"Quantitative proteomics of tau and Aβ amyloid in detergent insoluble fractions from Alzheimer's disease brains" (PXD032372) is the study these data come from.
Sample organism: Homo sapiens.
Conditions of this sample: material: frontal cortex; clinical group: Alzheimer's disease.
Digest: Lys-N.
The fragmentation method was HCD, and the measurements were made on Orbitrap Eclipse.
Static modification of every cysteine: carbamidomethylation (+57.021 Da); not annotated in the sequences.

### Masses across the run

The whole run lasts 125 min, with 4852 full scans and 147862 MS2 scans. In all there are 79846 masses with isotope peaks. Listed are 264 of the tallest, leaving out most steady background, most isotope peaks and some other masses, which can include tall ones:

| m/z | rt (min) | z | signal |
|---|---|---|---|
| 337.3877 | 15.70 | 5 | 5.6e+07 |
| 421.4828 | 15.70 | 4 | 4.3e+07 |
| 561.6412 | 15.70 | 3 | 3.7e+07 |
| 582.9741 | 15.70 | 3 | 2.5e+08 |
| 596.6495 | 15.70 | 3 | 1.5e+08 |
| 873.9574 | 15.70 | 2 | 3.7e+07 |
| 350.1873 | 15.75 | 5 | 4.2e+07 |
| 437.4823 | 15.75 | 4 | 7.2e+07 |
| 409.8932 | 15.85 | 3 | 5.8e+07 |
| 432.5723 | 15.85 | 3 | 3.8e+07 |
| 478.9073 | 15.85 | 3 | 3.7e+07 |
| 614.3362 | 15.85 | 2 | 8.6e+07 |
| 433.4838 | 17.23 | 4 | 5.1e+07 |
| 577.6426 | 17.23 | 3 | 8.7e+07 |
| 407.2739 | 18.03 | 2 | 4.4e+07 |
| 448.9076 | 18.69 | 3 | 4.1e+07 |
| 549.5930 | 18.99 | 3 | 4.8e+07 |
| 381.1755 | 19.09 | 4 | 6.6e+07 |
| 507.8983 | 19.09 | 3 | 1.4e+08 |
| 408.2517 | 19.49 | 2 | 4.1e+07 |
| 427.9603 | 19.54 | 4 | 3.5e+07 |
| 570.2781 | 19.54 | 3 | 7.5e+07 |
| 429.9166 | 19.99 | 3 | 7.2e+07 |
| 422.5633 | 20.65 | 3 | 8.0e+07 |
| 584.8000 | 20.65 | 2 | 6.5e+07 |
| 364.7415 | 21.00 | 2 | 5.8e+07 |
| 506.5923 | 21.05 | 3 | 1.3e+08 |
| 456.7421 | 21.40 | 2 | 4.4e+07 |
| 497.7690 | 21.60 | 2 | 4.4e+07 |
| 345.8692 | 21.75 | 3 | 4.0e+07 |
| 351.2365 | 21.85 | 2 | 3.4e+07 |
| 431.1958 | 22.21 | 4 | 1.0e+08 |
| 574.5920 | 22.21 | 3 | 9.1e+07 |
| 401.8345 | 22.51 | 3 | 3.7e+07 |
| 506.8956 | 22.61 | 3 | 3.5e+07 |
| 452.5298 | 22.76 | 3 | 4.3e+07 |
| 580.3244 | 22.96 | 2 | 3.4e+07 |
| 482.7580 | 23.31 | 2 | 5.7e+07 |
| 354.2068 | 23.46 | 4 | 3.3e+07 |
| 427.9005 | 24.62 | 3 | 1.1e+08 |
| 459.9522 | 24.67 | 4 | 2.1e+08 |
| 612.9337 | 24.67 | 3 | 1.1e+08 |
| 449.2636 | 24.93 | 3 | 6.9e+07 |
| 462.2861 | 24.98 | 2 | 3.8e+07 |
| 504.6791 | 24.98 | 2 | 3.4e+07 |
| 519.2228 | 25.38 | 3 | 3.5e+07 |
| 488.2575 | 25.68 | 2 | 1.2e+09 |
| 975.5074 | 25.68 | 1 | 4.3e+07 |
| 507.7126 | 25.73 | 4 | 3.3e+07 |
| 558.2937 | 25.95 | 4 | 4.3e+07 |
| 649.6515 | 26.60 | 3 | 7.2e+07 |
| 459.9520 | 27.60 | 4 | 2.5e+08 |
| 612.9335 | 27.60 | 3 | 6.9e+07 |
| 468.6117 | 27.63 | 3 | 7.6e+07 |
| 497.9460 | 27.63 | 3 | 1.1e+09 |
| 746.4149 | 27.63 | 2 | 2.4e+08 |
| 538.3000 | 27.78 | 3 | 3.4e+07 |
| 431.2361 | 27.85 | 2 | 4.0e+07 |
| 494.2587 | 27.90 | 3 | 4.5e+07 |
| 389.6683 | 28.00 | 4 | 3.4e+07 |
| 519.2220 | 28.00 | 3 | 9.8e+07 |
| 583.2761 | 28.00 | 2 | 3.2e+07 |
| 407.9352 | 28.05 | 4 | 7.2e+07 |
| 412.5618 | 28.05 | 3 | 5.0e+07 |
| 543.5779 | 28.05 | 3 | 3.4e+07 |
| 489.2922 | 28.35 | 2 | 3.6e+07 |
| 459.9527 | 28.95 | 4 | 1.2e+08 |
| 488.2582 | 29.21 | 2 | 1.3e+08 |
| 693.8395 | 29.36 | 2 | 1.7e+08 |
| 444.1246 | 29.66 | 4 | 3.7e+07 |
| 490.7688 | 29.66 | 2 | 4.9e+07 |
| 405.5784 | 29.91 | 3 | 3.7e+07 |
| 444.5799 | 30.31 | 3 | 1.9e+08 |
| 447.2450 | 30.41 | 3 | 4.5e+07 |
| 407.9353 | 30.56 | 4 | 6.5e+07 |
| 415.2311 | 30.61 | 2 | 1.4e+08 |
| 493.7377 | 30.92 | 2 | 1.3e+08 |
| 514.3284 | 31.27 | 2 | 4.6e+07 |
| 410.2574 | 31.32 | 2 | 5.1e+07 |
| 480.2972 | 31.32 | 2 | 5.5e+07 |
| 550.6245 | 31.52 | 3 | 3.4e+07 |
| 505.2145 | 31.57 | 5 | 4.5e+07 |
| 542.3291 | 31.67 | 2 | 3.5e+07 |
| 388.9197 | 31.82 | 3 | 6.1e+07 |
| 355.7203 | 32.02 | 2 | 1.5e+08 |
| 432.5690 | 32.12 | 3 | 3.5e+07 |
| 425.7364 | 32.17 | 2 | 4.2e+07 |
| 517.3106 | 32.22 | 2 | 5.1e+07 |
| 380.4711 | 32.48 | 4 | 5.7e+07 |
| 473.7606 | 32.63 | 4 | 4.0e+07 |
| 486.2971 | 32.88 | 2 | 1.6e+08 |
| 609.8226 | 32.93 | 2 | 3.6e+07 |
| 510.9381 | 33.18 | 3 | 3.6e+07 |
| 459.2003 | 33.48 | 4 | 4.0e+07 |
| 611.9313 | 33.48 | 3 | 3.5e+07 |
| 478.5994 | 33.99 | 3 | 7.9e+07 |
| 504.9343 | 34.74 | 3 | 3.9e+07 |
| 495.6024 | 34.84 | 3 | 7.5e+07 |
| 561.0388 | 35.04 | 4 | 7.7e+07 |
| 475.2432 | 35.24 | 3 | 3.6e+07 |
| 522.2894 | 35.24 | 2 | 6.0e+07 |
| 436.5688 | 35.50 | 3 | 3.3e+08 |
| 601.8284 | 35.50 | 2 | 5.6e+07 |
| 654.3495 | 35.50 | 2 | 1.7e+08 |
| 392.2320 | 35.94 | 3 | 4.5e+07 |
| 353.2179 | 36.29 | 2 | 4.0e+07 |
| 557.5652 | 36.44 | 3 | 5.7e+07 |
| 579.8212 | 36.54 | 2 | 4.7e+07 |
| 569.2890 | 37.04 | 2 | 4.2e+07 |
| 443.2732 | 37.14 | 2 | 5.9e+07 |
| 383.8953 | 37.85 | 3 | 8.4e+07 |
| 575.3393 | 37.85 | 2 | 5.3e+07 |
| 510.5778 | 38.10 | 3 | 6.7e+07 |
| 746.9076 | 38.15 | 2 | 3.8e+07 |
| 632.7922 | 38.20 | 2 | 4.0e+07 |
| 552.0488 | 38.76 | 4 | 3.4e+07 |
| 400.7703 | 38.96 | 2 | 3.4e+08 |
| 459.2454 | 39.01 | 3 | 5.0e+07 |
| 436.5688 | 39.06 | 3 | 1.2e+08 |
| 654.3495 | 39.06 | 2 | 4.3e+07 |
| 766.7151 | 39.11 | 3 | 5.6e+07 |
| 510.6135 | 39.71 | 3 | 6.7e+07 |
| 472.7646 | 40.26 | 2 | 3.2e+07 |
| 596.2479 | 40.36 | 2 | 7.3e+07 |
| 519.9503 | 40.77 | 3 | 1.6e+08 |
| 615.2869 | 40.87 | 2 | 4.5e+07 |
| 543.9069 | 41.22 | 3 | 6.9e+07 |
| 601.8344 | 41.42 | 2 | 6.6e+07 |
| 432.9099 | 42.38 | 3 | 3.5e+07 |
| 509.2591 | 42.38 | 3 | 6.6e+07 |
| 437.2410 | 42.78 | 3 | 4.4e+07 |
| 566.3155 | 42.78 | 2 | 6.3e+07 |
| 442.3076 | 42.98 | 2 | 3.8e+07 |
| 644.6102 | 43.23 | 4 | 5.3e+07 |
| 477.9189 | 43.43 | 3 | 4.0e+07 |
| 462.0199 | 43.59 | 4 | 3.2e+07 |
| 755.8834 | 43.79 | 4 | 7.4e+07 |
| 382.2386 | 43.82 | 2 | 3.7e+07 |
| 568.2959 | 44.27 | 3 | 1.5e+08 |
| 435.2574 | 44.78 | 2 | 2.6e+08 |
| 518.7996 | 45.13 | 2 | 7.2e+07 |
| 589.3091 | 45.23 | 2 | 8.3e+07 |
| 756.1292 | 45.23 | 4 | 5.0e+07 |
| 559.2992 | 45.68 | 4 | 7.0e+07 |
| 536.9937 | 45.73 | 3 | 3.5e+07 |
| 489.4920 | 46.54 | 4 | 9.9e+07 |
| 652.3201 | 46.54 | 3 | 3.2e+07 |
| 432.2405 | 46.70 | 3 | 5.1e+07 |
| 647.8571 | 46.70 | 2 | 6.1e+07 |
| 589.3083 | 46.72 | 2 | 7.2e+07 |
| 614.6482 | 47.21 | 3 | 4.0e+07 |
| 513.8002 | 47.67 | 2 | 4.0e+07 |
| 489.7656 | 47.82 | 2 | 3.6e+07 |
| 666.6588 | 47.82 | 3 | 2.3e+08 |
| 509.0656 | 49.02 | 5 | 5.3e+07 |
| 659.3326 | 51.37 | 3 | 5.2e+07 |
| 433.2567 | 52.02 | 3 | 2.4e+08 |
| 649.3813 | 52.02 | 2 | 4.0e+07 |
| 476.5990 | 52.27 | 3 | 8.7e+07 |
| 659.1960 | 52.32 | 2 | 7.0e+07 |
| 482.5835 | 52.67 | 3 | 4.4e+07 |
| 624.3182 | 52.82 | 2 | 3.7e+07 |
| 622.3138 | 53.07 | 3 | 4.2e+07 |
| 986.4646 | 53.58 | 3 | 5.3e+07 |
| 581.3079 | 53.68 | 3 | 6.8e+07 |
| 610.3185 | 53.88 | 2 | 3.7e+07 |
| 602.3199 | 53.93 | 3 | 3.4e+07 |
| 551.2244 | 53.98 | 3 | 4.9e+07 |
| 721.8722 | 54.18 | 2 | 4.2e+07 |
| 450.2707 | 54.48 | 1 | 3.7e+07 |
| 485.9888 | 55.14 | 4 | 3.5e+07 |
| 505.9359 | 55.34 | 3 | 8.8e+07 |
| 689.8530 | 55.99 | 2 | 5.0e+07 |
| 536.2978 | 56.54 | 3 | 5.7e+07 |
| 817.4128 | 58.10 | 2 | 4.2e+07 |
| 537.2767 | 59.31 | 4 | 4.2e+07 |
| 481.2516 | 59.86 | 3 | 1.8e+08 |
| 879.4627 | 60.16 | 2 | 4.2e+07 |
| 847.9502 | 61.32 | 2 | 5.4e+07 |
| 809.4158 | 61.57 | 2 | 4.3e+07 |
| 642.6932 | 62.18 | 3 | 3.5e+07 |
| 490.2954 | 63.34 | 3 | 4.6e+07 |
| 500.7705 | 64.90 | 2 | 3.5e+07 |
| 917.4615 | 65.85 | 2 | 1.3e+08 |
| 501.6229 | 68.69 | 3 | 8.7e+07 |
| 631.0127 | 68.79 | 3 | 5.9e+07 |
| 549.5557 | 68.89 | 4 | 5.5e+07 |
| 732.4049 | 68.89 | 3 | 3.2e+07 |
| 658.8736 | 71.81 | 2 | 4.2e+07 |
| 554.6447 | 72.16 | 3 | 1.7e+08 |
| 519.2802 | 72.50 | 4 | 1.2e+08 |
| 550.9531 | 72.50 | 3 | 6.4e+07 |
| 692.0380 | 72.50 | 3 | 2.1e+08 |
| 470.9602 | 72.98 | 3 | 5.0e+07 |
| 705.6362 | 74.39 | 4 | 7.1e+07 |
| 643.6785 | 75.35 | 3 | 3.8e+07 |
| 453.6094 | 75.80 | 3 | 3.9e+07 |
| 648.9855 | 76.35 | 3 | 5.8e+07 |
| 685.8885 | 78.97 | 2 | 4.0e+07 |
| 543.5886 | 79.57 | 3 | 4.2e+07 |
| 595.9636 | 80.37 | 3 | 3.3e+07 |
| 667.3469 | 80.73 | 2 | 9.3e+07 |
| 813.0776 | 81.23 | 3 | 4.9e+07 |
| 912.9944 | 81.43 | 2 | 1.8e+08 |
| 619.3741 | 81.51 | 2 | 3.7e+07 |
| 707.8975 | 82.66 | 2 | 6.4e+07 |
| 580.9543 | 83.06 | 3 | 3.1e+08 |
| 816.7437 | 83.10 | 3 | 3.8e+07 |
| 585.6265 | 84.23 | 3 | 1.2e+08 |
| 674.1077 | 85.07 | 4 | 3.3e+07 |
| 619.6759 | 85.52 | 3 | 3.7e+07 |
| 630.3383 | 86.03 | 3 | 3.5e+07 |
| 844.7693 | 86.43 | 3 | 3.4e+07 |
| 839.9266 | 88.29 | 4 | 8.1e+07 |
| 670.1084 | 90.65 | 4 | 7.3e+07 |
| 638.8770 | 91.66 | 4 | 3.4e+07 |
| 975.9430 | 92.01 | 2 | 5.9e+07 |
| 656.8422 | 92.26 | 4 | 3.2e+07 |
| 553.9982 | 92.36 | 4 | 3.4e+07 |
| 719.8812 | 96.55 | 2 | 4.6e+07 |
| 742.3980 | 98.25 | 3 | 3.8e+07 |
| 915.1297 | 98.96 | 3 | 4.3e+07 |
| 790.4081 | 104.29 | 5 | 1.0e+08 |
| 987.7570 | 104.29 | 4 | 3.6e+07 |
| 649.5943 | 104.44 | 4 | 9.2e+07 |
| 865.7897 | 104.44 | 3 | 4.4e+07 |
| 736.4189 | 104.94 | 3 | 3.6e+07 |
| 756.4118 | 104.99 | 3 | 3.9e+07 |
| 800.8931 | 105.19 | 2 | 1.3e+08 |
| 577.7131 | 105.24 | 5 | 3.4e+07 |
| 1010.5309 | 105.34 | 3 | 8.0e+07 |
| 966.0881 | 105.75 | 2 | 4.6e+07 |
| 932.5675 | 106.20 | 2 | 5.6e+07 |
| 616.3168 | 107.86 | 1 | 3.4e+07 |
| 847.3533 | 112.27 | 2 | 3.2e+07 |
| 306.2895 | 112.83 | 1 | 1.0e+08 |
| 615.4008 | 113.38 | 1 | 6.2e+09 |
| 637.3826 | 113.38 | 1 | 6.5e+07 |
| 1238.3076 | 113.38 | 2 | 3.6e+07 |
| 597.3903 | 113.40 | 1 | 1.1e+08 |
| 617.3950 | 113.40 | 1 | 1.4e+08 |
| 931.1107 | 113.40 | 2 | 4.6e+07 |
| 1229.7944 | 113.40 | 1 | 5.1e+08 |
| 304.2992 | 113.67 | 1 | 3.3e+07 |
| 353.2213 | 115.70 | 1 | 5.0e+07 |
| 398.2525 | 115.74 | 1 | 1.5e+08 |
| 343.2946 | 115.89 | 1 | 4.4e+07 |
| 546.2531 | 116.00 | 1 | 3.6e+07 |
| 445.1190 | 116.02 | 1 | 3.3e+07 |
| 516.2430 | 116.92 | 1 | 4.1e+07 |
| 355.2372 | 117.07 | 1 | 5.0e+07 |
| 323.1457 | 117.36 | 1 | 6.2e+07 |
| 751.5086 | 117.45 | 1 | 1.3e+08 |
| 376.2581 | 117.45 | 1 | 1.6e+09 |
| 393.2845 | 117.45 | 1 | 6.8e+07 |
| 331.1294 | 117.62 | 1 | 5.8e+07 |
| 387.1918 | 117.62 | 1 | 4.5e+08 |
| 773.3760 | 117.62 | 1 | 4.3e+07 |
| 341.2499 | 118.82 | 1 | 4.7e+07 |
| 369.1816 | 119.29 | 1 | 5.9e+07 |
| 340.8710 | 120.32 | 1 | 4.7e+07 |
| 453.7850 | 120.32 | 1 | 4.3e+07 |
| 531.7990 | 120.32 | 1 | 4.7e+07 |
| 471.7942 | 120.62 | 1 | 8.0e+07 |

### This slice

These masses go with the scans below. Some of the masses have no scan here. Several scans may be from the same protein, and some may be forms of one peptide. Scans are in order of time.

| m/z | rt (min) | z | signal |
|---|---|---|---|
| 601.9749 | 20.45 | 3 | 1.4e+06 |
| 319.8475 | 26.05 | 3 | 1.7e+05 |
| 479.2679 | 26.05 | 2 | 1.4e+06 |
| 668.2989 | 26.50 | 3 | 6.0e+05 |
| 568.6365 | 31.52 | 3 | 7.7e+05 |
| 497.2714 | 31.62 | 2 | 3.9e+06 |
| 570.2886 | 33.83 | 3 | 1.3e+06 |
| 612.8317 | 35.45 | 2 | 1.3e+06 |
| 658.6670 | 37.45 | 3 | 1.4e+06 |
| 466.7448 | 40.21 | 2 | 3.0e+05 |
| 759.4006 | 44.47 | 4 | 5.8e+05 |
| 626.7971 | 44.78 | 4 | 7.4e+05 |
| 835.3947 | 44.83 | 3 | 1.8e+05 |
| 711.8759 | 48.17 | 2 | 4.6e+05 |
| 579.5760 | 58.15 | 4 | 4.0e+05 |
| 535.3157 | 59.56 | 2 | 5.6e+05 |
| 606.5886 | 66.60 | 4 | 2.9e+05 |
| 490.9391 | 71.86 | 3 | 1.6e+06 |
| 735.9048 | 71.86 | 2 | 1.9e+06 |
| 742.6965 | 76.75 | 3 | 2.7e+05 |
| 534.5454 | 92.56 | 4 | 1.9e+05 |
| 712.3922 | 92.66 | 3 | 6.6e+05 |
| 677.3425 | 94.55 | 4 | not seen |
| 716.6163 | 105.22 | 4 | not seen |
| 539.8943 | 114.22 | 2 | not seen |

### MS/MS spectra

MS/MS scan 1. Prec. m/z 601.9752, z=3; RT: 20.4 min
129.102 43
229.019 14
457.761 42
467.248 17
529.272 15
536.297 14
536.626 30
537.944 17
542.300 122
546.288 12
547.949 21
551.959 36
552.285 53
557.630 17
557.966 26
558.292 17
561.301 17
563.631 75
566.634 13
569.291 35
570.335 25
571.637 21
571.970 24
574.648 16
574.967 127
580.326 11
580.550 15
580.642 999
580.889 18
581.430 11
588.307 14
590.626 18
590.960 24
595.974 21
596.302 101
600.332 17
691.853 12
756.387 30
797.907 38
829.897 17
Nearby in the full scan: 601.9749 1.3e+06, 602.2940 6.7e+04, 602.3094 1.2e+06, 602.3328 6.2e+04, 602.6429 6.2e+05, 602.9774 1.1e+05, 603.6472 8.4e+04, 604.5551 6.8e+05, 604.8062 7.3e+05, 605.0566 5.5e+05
Ions assigned: y5 at 588.31, y8(2+) at 457.76, y10(2+) at 600.33, y12(3+) at 467.25, y12-17(2+) at 691.85, y13-17(2+) at 756.39, y14-17(2+) at 829.90, prec-64(3+) at 580.64, prec-18(3+) at 595.97, prec-17(3+) at 596.30
First choice: KM[Oxidation]EAEREAVRQGIRD
ID confidence: about even, 60%

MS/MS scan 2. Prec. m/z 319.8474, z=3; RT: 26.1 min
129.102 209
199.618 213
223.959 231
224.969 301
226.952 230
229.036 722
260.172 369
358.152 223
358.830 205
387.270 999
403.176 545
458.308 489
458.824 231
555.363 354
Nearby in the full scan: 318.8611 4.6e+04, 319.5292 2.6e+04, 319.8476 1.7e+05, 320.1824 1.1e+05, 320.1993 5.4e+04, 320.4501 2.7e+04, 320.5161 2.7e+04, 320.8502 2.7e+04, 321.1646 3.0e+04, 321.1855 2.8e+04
Ions assigned: y3 at 387.27, y4 at 458.31, y5 at 555.36, b4 at 403.18
First choice: KGGCPAVRL
ID confidence: highly likely, 90%

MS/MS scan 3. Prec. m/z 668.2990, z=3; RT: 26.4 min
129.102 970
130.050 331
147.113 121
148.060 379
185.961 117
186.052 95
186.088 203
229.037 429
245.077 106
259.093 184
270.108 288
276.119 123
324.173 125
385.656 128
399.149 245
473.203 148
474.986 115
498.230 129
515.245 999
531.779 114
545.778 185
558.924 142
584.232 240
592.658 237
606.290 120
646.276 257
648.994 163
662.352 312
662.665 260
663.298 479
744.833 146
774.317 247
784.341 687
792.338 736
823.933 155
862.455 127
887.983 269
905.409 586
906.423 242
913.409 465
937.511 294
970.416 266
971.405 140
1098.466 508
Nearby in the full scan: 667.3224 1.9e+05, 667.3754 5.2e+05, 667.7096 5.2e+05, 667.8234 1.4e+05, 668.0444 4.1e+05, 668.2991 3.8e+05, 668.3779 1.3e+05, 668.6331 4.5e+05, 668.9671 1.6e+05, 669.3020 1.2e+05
Ions assigned: y1 at 148.06, y2 at 276.12, y6 at 663.30, y7 at 792.34, y8 at 905.41, y14(2+) at 744.83, b5 at 515.25, b8 at 784.34, b10 at 970.42, b11 at 1098.47, b12(2+) at 606.29, y1-18 at 130.05, y2-17 at 259.09, y6-17 at 646.28, y7-18 at 774.32, GQ internal at 186.09, DE internal at 245.08, PGD internal at 270.11, EPGD internal at 399.15, PGDEGQ internal at 584.23
First choice: KAEGEPGDEGQLEDKGSQE
ID confidence: highly likely, 90%

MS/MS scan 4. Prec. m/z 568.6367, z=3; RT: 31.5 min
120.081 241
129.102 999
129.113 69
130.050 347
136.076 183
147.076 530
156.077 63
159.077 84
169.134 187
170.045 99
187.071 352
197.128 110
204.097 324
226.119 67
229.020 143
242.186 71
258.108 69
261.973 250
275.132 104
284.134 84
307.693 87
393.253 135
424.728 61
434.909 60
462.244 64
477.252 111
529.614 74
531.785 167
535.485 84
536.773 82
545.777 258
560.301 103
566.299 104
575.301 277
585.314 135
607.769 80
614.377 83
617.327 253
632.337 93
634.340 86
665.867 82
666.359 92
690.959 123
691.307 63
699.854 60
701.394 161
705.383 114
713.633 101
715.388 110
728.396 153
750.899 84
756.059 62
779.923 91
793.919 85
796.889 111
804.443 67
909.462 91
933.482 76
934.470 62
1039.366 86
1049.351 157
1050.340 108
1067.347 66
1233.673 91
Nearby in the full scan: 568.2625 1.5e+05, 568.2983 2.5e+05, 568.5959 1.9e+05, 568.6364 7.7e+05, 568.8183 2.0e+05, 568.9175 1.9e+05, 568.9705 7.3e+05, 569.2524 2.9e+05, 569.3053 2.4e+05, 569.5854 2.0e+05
Ions assigned: y1 at 147.08, y2 at 204.10, y3 at 275.13, b2 at 242.19, b6 at 715.39, b11(2+) at 617.33, b14(2+) at 750.90, y1-17 at 130.05, y2-17 at 187.07, y3-17 at 258.11, immonium F at 120.08
First choice: KIESEKGKDAFPVAGQ
ID confidence: highly likely, 90%

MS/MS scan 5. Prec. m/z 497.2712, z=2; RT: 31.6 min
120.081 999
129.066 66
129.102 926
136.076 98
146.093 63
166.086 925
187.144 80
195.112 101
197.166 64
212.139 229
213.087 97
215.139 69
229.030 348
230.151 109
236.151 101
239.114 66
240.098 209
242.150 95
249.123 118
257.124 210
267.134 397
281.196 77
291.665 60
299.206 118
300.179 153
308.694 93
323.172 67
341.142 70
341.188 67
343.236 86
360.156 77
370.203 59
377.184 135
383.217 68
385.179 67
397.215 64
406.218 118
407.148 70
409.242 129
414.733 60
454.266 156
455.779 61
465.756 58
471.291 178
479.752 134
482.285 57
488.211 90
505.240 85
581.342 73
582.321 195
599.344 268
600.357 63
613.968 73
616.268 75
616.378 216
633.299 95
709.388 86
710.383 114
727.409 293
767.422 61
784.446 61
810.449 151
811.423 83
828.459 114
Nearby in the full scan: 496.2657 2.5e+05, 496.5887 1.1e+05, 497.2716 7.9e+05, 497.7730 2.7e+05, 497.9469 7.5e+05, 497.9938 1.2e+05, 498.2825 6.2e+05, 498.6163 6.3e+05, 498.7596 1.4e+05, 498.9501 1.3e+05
Ions assigned: y1 at 166.09, y2 at 267.13, b2 at 230.15, b3 at 343.24, b4 at 471.29, b4(2+) at 236.15, b5 at 599.34, b5(2+) at 300.18, b6 at 727.41, b7 at 828.46, b7(2+) at 414.73, y2-18 at 249.12, y3-18 at 377.18, y4-18 at 505.24, y5-18 at 633.30, b2-18 at 212.14, b4-17 at 454.27, b5-18 at 581.34, b5-17 at 582.32, b5-17(2+) at 291.67, b6-17 at 710.38, b7-18 at 810.45, b7-17 at 811.42, b7-17(2+) at 406.22, TL-28 internal at 187.14, TL internal at 215.14, LQ internal at 242.15, QQ internal at 257.12, immonium F at 120.08
First choice: KTLQQQTF
ID confidence: almost certain, 99%

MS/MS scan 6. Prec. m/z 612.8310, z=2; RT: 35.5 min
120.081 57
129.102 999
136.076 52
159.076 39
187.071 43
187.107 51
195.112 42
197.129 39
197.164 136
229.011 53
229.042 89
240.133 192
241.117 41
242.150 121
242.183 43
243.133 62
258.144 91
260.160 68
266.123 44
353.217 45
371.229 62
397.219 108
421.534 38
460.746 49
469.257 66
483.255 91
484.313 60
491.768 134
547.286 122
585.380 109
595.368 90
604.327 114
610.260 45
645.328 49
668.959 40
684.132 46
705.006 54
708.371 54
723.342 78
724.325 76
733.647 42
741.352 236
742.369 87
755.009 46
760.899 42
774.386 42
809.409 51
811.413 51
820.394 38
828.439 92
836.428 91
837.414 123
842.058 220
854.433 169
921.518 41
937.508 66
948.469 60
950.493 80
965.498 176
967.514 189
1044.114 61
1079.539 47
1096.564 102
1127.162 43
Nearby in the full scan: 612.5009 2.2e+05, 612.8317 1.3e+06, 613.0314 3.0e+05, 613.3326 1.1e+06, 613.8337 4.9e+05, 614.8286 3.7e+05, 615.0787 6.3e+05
Ions assigned: y2 at 260.16, y3 at 397.22, y6 at 741.35, y7 at 854.43, y8 at 967.51, y9 at 1096.56, b2 at 258.14, b3 at 371.23, b4 at 484.31, b7 at 828.44, b8 at 965.50, b8(2+) at 483.26, b9(2+) at 547.29, y2-18 at 242.15, y2-17 at 243.13, y6-18 at 723.34, y6-17 at 724.33, y7-18 at 836.43, y7-17 at 837.41, y8-17 at 950.49, y9-17 at 1079.54, b2-18 at 240.13, b2-17 at 241.12, b3-18 at 353.22, b7-17 at 811.41, b8-17 at 948.47, a8 at 937.51, prec-17(2+) at 604.33, HQ internal at 266.12
First choice: KELLTENHQL
ID confidence: almost certain, 99%

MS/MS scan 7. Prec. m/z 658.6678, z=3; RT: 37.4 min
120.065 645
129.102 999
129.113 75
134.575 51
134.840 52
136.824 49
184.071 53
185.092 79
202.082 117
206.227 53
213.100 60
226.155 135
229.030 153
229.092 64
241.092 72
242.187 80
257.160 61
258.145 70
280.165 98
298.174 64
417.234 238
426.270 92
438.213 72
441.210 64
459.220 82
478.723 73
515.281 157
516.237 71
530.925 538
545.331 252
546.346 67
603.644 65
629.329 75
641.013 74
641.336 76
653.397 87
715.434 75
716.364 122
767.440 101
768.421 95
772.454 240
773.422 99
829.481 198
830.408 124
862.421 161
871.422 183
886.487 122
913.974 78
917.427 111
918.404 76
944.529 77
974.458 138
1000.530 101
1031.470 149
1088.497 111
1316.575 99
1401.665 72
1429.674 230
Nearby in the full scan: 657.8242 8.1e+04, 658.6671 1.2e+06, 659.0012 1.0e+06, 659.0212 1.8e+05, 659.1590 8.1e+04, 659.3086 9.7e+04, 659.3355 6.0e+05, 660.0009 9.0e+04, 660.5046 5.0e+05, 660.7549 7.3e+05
Ions assigned: y1 at 120.07, y4 at 417.23, y5 at 545.33, y7 at 715.43, y8 at 772.45, y9 at 829.48, y10 at 886.49, y12 at 1000.53, b2 at 258.15, b5 at 515.28, b7 at 629.33, b8 at 716.36, b10 at 830.41, b11 at 917.43, b11(2+) at 459.22, b12 at 974.46, b13 at 1031.47, b13(2+) at 516.24, b14 at 1088.50, b18 at 1316.58, b19 at 1429.67, b22(2+) at 871.42, b12-18(2+) at 478.72, b22-18(2+) at 862.42, a19 at 1401.67, GGS-18 internal at 184.07, PS internal at 185.09, GGS internal at 202.08, KP internal at 226.16, GGGG internal at 229.09, LK internal at 242.19, PSI-18 internal at 280.17, PSI internal at 298.17, LKPS internal at 426.27
First choice: KEGSIGGSGGSGGGGGGGLKPSIT
ID confidence: almost certain, 99%

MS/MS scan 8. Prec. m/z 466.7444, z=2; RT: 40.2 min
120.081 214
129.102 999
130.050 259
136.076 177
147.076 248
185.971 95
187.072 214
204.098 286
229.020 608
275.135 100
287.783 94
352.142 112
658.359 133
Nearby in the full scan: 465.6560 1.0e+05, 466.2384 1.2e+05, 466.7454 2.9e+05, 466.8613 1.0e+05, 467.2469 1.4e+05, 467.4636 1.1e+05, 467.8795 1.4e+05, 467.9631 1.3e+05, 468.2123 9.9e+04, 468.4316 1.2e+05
Relative to scan 4, this peptide measures about 771.41 Da lighter. The peaks in common include that scan's y1, y2 and y3.
Ions assigned: y1 at 147.08, y2 at 204.10, y3 at 275.14, b6 at 658.36, y1-17 at 130.05, y2-17 at 187.07, immonium F at 120.08
First choice: KDAFPVAGQ
ID confidence: highly likely, 90%

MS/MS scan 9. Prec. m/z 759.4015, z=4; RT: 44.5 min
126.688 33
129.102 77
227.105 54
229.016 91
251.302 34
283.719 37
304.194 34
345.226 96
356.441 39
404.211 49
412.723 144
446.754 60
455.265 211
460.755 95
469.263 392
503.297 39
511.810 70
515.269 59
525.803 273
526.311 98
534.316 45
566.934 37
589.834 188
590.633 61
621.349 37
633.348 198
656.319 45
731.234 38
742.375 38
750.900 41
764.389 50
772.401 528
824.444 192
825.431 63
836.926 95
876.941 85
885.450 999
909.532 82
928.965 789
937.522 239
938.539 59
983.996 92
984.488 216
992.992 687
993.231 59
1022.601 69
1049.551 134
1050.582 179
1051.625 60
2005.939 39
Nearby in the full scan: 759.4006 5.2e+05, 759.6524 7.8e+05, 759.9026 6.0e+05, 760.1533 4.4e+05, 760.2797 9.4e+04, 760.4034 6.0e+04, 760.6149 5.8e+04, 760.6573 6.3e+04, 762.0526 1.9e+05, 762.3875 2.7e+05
Ions assigned: y14(2+) at 772.40, y14(3+) at 515.27, y15(2+) at 836.93, y16(2+) at 885.45, y16(3+) at 590.63, y17(2+) at 928.97, y18(2+) at 992.99, y19(2+) at 1049.55, b8 at 824.44, b8(2+) at 412.72, b9 at 937.52, b9(2+) at 469.26, b10(2+) at 525.80, b11(2+) at 589.83, b12(2+) at 633.35, y16-17(2+) at 876.94, y18-18(2+) at 984.00, y18-17(2+) at 984.49, b8-17(2+) at 404.21, b9-17(2+) at 460.76
First choice: KPRPSSGNLLQSPEPSYGPARPRQQSLS
ID confidence: highly likely, 90%

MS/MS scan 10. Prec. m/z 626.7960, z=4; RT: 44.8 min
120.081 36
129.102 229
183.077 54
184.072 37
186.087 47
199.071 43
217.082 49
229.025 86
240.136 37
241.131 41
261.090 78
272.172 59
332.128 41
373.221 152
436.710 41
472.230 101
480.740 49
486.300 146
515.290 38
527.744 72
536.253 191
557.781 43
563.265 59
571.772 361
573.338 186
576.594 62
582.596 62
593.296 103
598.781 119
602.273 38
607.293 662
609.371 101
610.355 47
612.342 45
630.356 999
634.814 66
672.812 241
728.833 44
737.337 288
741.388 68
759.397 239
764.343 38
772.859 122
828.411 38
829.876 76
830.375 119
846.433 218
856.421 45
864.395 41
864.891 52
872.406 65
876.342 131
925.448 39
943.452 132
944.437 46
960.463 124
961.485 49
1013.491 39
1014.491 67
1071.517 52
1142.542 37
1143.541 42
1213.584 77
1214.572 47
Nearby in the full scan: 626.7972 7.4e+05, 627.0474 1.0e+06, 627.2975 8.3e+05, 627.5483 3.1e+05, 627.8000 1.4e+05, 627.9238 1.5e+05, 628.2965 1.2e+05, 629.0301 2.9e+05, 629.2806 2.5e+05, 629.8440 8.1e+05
Ions assigned: y2 at 272.17, y3 at 373.22, y4 at 486.30, y5 at 573.34, y6 at 630.36, y7 at 759.40, y8 at 846.43, y9 at 960.46, y9(2+) at 480.74, b7 at 872.41, b7(2+) at 436.71, b8 at 943.45, b8(2+) at 472.23, b9 at 1071.52, b9(2+) at 536.25, b10 at 1142.54, b10(2+) at 571.77, b11 at 1213.58, b11(2+) at 607.29, b12(2+) at 672.81, b13(2+) at 737.34, b14(2+) at 772.86, b15(2+) at 829.88, b16(3+) at 582.60, y6-18 at 612.34, y7-18 at 741.39, y8-18 at 828.41, y10-18 at 1013.49, y10-17 at 1014.49, y11-17 at 1143.54, b2-18 at 240.14, b8-18 at 925.45, b9-17(2+) at 527.74, b10-17(2+) at 563.27, b11-17(2+) at 598.78, b13-17(2+) at 728.83, b14-17(2+) at 764.34, b16-18(2+) at 864.40, b16-17(2+) at 864.89, AN internal at 186.09, SE-18 internal at 199.07, SE internal at 217.08, ME internal at 261.09, AME internal at 332.13, b15(2+) M+1 at 830.38
First choice: KEEREAEAQAAMEANSEGSLTRP
ID confidence: almost certain, 99%

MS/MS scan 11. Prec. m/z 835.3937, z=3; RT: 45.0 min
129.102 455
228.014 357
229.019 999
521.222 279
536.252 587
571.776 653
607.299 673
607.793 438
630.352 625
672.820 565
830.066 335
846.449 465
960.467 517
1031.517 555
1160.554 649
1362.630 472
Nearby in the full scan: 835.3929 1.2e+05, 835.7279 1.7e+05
The same neutral mass as scan 10, in a different charge state and at about the same time. Recurring here: scan 10's b9(2+), b10(2+), b11(2+), b12(2+), y6 and y9.
Ions assigned: y6 at 630.35, y9 at 960.47, y10 at 1031.52, y11 at 1160.55, y13 at 1362.63, b9(2+) at 536.25, b10(2+) at 571.78, b11(2+) at 607.30, b12(2+) at 672.82
First choice: KEEREAEAQAAMEANSEGSLTRP
ID confidence: highly likely, 90%

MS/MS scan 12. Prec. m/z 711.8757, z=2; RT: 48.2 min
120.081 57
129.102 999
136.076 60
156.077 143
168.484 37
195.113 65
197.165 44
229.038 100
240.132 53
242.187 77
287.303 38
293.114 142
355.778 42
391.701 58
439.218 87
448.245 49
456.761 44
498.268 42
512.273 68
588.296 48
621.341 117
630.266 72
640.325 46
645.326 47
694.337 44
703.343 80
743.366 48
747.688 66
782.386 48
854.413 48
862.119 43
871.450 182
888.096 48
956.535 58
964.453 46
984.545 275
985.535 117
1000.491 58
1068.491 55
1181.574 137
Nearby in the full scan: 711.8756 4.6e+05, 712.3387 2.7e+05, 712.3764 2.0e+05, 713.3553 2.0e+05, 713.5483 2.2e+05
Ions assigned: y3 at 439.22, y9 at 1068.49, y10 at 1181.57, b2 at 242.19, b8 at 871.45, b9 at 984.55, b11(2+) at 621.34, y2-18 at 293.11, b7-18(2+) at 391.70, b8-17 at 854.41, immonium Y at 136.08
First choice: KILNDDTALKEY
ID confidence: highly likely, 90%

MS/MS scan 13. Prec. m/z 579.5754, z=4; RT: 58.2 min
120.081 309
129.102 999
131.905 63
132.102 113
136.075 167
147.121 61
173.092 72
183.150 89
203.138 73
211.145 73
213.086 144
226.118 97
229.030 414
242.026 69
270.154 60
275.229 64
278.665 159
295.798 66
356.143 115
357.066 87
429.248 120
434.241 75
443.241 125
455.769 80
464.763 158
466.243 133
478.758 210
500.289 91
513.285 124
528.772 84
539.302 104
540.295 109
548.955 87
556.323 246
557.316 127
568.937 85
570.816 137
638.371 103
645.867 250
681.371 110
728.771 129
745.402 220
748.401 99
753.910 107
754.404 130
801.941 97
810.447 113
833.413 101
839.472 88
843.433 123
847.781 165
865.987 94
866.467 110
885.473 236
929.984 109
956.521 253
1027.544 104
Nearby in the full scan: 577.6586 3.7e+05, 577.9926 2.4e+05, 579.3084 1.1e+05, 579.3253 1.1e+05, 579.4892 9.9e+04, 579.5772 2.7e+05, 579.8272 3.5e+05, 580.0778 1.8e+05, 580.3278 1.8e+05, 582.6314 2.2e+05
Ions assigned: y4 at 539.30, y4(2+) at 270.15, y5 at 638.37, y11(2+) at 645.87, y12(2+) at 681.37, b9(2+) at 513.29, b15(2+) at 839.47
First choice: KREDKSPIAPEELALVHNLR
ID confidence: about even, 60%

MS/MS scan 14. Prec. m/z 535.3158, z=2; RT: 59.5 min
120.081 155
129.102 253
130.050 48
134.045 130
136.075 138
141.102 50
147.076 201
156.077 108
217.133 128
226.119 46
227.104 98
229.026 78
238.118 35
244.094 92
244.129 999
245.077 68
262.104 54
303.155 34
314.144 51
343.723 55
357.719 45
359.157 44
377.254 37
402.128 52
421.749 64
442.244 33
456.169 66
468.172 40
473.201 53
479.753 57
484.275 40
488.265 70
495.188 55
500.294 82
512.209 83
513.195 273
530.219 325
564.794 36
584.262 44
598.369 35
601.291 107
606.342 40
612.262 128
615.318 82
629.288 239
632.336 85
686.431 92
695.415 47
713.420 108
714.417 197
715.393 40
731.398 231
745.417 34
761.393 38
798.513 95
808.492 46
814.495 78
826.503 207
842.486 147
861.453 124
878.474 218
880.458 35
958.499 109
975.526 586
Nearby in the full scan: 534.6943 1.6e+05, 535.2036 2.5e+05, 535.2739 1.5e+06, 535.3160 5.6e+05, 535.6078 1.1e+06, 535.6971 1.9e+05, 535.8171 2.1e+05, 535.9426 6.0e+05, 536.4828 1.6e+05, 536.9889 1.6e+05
Ions assigned: y1 at 147.08, y2 at 244.13, b7 at 713.42, b8 at 826.50, y1-17 at 130.05, y2-18 at 226.12, y2-17 at 227.10, b7-18 at 695.42, b8-18 at 808.49, a8 at 798.51
First choice: KTLIEAGLPQ
ID confidence: highly likely, 90%
Probably mixed in: KDDNGVPFVRTIQD, 3+, precursor 535.27. Ions: y1 at 134.05, y2 at 262.10, b3 at 359.16, b4 at 473.20, b5 at 530.22, b6 at 629.29, y5 at 632.34, y7 at 878.47, y8 at 975.53

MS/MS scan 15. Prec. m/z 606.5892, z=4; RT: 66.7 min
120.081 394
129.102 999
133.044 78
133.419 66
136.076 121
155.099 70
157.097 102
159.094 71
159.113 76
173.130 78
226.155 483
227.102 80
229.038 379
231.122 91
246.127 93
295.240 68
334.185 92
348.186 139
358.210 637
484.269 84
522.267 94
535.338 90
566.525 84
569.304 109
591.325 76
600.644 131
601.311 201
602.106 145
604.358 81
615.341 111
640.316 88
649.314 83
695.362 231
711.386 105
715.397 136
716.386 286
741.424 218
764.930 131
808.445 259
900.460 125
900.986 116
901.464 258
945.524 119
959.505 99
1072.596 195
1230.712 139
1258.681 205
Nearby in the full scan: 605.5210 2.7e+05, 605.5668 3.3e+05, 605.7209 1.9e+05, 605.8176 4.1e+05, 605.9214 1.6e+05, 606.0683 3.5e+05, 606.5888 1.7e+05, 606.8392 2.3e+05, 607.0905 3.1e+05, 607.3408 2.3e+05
Ions assigned: y3 at 358.21, y6 at 615.34, y13(2+) at 715.40, y14(2+) at 764.93, b5 at 535.34, b6 at 695.36, b6(2+) at 348.19, b7 at 808.45, b13-18(2+) at 716.39, immonium F at 120.08, immonium C(cam) at 133.04
First choice: KHLGVCISVANNRLFVGSIPKN
ID confidence: highly likely, 90%

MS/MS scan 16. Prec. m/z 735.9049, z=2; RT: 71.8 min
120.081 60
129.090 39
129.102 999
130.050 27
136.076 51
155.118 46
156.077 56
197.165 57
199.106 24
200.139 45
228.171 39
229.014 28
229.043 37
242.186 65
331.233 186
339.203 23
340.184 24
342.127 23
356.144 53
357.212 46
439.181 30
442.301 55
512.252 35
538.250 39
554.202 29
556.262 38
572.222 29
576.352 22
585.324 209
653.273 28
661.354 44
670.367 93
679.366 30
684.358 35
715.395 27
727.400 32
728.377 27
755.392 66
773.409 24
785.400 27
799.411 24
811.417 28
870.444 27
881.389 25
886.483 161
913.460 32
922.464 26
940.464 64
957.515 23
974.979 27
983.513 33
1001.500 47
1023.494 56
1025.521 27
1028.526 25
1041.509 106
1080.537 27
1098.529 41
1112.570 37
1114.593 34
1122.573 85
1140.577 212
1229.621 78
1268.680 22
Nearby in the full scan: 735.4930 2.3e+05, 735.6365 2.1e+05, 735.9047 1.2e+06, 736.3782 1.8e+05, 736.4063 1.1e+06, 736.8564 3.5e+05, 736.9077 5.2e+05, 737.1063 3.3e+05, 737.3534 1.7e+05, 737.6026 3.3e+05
Ions assigned: y3 at 331.23, y8 at 886.48, y10 at 1114.59, y11 at 1229.62, b2 at 242.19, b3 at 357.21, b5 at 585.32, b7 at 811.42, b8 at 940.46, b9 at 1041.51, b10 at 1140.58, b11 at 1268.68, y9-18 at 983.51, b3-18 at 339.20, b3-17 at 340.18, b9-18 at 1023.49, b9-18(2+) at 512.25, b10-18 at 1122.57, b12-18(2+) at 661.35, prec-17(2+) at 727.40, KA internal at 200.14, VK internal at 228.17, DPE internal at 342.13, PEE internal at 356.14, PEETV internal at 556.26, PEETVK internal at 684.36
First choice: KIDIDPEETVKAL
ID confidence: almost certain, 99%

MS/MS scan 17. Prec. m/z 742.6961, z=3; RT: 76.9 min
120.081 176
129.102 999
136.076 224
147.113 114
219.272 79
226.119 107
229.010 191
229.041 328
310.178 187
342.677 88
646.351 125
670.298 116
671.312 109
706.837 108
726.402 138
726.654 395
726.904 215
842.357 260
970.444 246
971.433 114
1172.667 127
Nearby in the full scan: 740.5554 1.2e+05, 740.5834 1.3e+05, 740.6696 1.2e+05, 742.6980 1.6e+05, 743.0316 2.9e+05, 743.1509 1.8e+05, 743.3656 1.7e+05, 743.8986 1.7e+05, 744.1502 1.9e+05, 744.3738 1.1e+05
Ions assigned: y1 at 147.11, y2 at 310.18, y6 at 670.30, y8 at 842.36, y9 at 970.44, y1-18 at 129.10, b2-17 at 226.12, immonium F at 120.08, immonium Y at 136.08
First choice: KNFATSLYSMIKGDTSGDYK
ID confidence: highly likely, 90%

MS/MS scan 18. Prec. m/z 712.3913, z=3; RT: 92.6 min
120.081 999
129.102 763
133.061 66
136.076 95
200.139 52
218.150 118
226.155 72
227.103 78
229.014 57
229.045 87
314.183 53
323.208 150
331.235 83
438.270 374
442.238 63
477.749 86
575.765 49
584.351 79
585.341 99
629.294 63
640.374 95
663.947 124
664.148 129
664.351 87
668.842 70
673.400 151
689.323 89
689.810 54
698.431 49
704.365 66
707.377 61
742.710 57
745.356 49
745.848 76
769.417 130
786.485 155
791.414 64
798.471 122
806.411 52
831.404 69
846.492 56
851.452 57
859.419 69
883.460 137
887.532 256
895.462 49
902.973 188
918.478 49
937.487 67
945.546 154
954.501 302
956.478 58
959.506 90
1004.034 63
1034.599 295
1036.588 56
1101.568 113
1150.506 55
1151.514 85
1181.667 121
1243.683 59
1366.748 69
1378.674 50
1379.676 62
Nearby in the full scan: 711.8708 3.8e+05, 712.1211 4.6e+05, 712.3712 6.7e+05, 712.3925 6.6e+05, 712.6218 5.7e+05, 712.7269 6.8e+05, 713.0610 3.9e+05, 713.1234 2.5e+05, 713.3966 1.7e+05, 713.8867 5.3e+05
Ions assigned: y2 at 218.15, y3 at 331.24, y6 at 673.40, y7 at 786.49, y8 at 887.53, y9 at 1034.60, y10 at 1181.67, y12 at 1366.75, y18(2+) at 1004.03, b2 at 200.14, b3 at 314.18, b6 at 640.37, b7 at 769.42, b8 at 883.46, b8(2+) at 442.24, b9 at 954.50, b9(2+) at 477.75, b10 at 1101.57, b16(2+) at 902.97, b17(2+) at 959.51, y5-18 at 584.35, y5-17 at 585.34, b9-17 at 937.49, immonium F at 120.08
First choice: KANINVENAFFTLARDIKA
ID confidence: almost certain, 99%

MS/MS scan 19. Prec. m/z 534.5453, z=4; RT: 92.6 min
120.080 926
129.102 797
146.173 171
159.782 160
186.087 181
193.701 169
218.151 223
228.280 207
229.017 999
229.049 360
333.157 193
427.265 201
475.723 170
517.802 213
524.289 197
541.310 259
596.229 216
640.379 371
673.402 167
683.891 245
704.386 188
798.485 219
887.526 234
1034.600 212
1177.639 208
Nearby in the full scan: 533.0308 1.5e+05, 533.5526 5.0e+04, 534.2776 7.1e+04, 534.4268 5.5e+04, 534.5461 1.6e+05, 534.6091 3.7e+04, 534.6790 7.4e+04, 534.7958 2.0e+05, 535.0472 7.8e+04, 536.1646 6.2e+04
The same neutral mass as scan 18, at another charge and at about the same time. Shared peaks include that scan's b6, y2, y6, y8 and y9.
Ions assigned: y2 at 218.15, y6 at 673.40, y8 at 887.53, y9 at 1034.60, y9(2+) at 517.80, y12(2+) at 683.89, b4 at 427.27, b5 at 541.31, b6 at 640.38, b5-17 at 524.29, AN internal at 186.09, NAF internal at 333.16, immonium F at 120.08
First choice: KANINVENAFFTLARDIKA
ID confidence: highly likely, 90%

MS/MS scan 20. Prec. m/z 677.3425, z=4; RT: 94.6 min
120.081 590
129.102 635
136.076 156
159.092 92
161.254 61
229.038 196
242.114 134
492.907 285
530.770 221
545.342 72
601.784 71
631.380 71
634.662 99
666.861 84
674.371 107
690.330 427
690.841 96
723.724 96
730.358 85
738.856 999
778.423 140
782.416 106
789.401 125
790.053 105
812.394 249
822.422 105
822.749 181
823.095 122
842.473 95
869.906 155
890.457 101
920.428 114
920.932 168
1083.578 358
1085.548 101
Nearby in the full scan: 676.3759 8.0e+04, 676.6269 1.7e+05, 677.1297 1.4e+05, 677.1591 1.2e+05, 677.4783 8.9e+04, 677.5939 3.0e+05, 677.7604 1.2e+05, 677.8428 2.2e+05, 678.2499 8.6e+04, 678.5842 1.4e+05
Ions assigned: y9(2+) at 530.77, y12(2+) at 690.33, y13(2+) at 738.86, y13(3+) at 492.91, y14(2+) at 812.39, y15(2+) at 869.91, y16(2+) at 920.43, y21(3+) at 789.40, y22(3+) at 822.42, b2 at 242.11, b10 at 1083.58, b20(3+) at 730.36, immonium F at 120.08, y16(2+) M+1 at 920.93
First choice: [Acetyl]-AQVLRGTVTDFPGFDERADAETLR
ID confidence: highly likely, 90%

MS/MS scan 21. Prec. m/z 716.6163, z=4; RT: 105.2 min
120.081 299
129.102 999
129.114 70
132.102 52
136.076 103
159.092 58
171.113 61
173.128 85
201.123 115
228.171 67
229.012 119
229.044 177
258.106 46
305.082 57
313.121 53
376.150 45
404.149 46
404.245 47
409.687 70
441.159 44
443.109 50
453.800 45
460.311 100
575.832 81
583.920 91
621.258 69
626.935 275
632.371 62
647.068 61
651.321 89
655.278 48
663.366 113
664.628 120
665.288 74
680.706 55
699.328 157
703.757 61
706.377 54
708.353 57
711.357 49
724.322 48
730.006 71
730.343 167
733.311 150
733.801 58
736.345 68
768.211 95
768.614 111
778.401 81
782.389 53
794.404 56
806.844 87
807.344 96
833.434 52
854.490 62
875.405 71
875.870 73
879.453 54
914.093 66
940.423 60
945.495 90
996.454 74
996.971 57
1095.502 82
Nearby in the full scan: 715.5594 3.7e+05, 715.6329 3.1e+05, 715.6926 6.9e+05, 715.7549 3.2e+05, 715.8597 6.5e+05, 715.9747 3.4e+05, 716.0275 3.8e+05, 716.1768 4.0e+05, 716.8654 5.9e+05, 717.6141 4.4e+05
Ions assigned: y1 at 132.10, y4 at 460.31, b12(2+) at 733.31, b13(2+) at 806.84, b14(3+) at 583.92, b15(3+) at 626.94, b16(3+) at 664.63, immonium F at 120.08, b13(2+) M+1 at 807.34
First choice: KFTDCGHFQNTEFHELITVVKSLL
ID confidence: highly likely, 90%

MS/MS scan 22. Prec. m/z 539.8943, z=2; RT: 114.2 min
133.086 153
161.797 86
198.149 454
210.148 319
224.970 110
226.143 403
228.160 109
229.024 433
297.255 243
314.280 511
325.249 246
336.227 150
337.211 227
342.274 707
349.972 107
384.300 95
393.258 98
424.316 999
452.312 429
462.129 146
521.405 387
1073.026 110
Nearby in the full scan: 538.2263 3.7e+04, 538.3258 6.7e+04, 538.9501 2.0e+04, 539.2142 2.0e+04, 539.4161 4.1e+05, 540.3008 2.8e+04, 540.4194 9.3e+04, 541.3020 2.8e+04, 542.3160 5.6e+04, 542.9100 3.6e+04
Ions assigned: -
First choice: unknown

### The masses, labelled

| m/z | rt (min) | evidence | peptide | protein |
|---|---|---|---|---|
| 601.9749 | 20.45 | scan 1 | KM[Oxidation]EAEREAVRQGIRD (uncertain) | CPLX1, if the peptide is right |
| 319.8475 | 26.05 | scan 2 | KGGCPAVRL | SYNGAP1 |
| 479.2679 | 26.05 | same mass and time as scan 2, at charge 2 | KGGCPAVRL | SYNGAP1 |
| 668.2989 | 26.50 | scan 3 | KAEGEPGDEGQLEDKGSQE | TCEAL6 |
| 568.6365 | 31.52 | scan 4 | KIESEKGKDAFPVAGQ | RAD23B |
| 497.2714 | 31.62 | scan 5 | KTLQQQTF | RAD23B (or a close relative) |
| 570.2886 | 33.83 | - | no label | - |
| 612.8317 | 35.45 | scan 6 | KELLTENHQL | OPTN |
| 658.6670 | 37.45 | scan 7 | KEGSIGGSGGSGGGGGGGLKPSIT | SYNGAP1 |
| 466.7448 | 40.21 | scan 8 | KDAFPVAGQ | RAD23B |
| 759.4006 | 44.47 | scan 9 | KPRPSSGNLLQSPEPSYGPARPRQQSLS | SYNGAP1 |
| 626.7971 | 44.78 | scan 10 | KEEREAEAQAAMEANSEGSLTRP | CPLX1 |
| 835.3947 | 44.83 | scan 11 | KEEREAEAQAAMEANSEGSLTRP | CPLX1 |
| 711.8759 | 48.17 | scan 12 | KILNDDTALKEY | RAD23B |
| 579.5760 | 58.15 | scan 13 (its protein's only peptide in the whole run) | KREDKSPIAPEELALVHNLR (uncertain) | DAP3, if the peptide is right (rests on one peptide) |
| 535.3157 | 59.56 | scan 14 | KTLIEAGLPQ | HNRNPR |
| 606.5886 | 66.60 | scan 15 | KHLGVCISVANNRLFVGSIPKN | HNRNPR |
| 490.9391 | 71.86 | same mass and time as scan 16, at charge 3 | KIDIDPEETVKAL | RAD23B |
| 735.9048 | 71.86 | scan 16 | KIDIDPEETVKAL | RAD23B |
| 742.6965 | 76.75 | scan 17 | KNFATSLYSMIKGDTSGDYK | ANXA5 |
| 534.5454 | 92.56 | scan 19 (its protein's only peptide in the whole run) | KANINVENAFFTLARDIKA | RAB8A (rests on one peptide) |
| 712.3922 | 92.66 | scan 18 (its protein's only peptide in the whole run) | KANINVENAFFTLARDIKA | RAB8A (rests on one peptide) |
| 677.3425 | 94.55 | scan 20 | [Acetyl]-AQVLRGTVTDFPGFDERADAETLR | ANXA5 |
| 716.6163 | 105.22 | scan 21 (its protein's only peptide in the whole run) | KFTDCGHFQNTEFHELITVVKSLL | RBBP9 (rests on one peptide) |
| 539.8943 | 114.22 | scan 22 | no label | - |

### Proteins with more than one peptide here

- Scans 2, 7 and 9: 3 peptides of Ras/Rap GTPase-activating protein SynGAP (SYNGAP1, Q96PV0). These scans cover residues 394-402 and 1083-1134 of its 1343 residues.
- Scans 4, 5, 8, 12 and 16: 5 peptides of UV excision repair protein RAD23 homolog B (RAD23B, P54727). These scans cover residues 6-26, 29-44 and 51-62 of its 409 residues. 1 of the peptides could also come from a close relative.
- Scans 14 and 15: 2 peptides of Heterogeneous nuclear ribonucleoprotein R (HNRNPR, O43390). These scans cover residues 31-40 and 235-256 of its 633 residues.
- Scans 17 and 20: 2 peptides of Annexin A5 (ANXA5, P08758). These scans cover residues 2-25 and 290-309 of its 320 residues.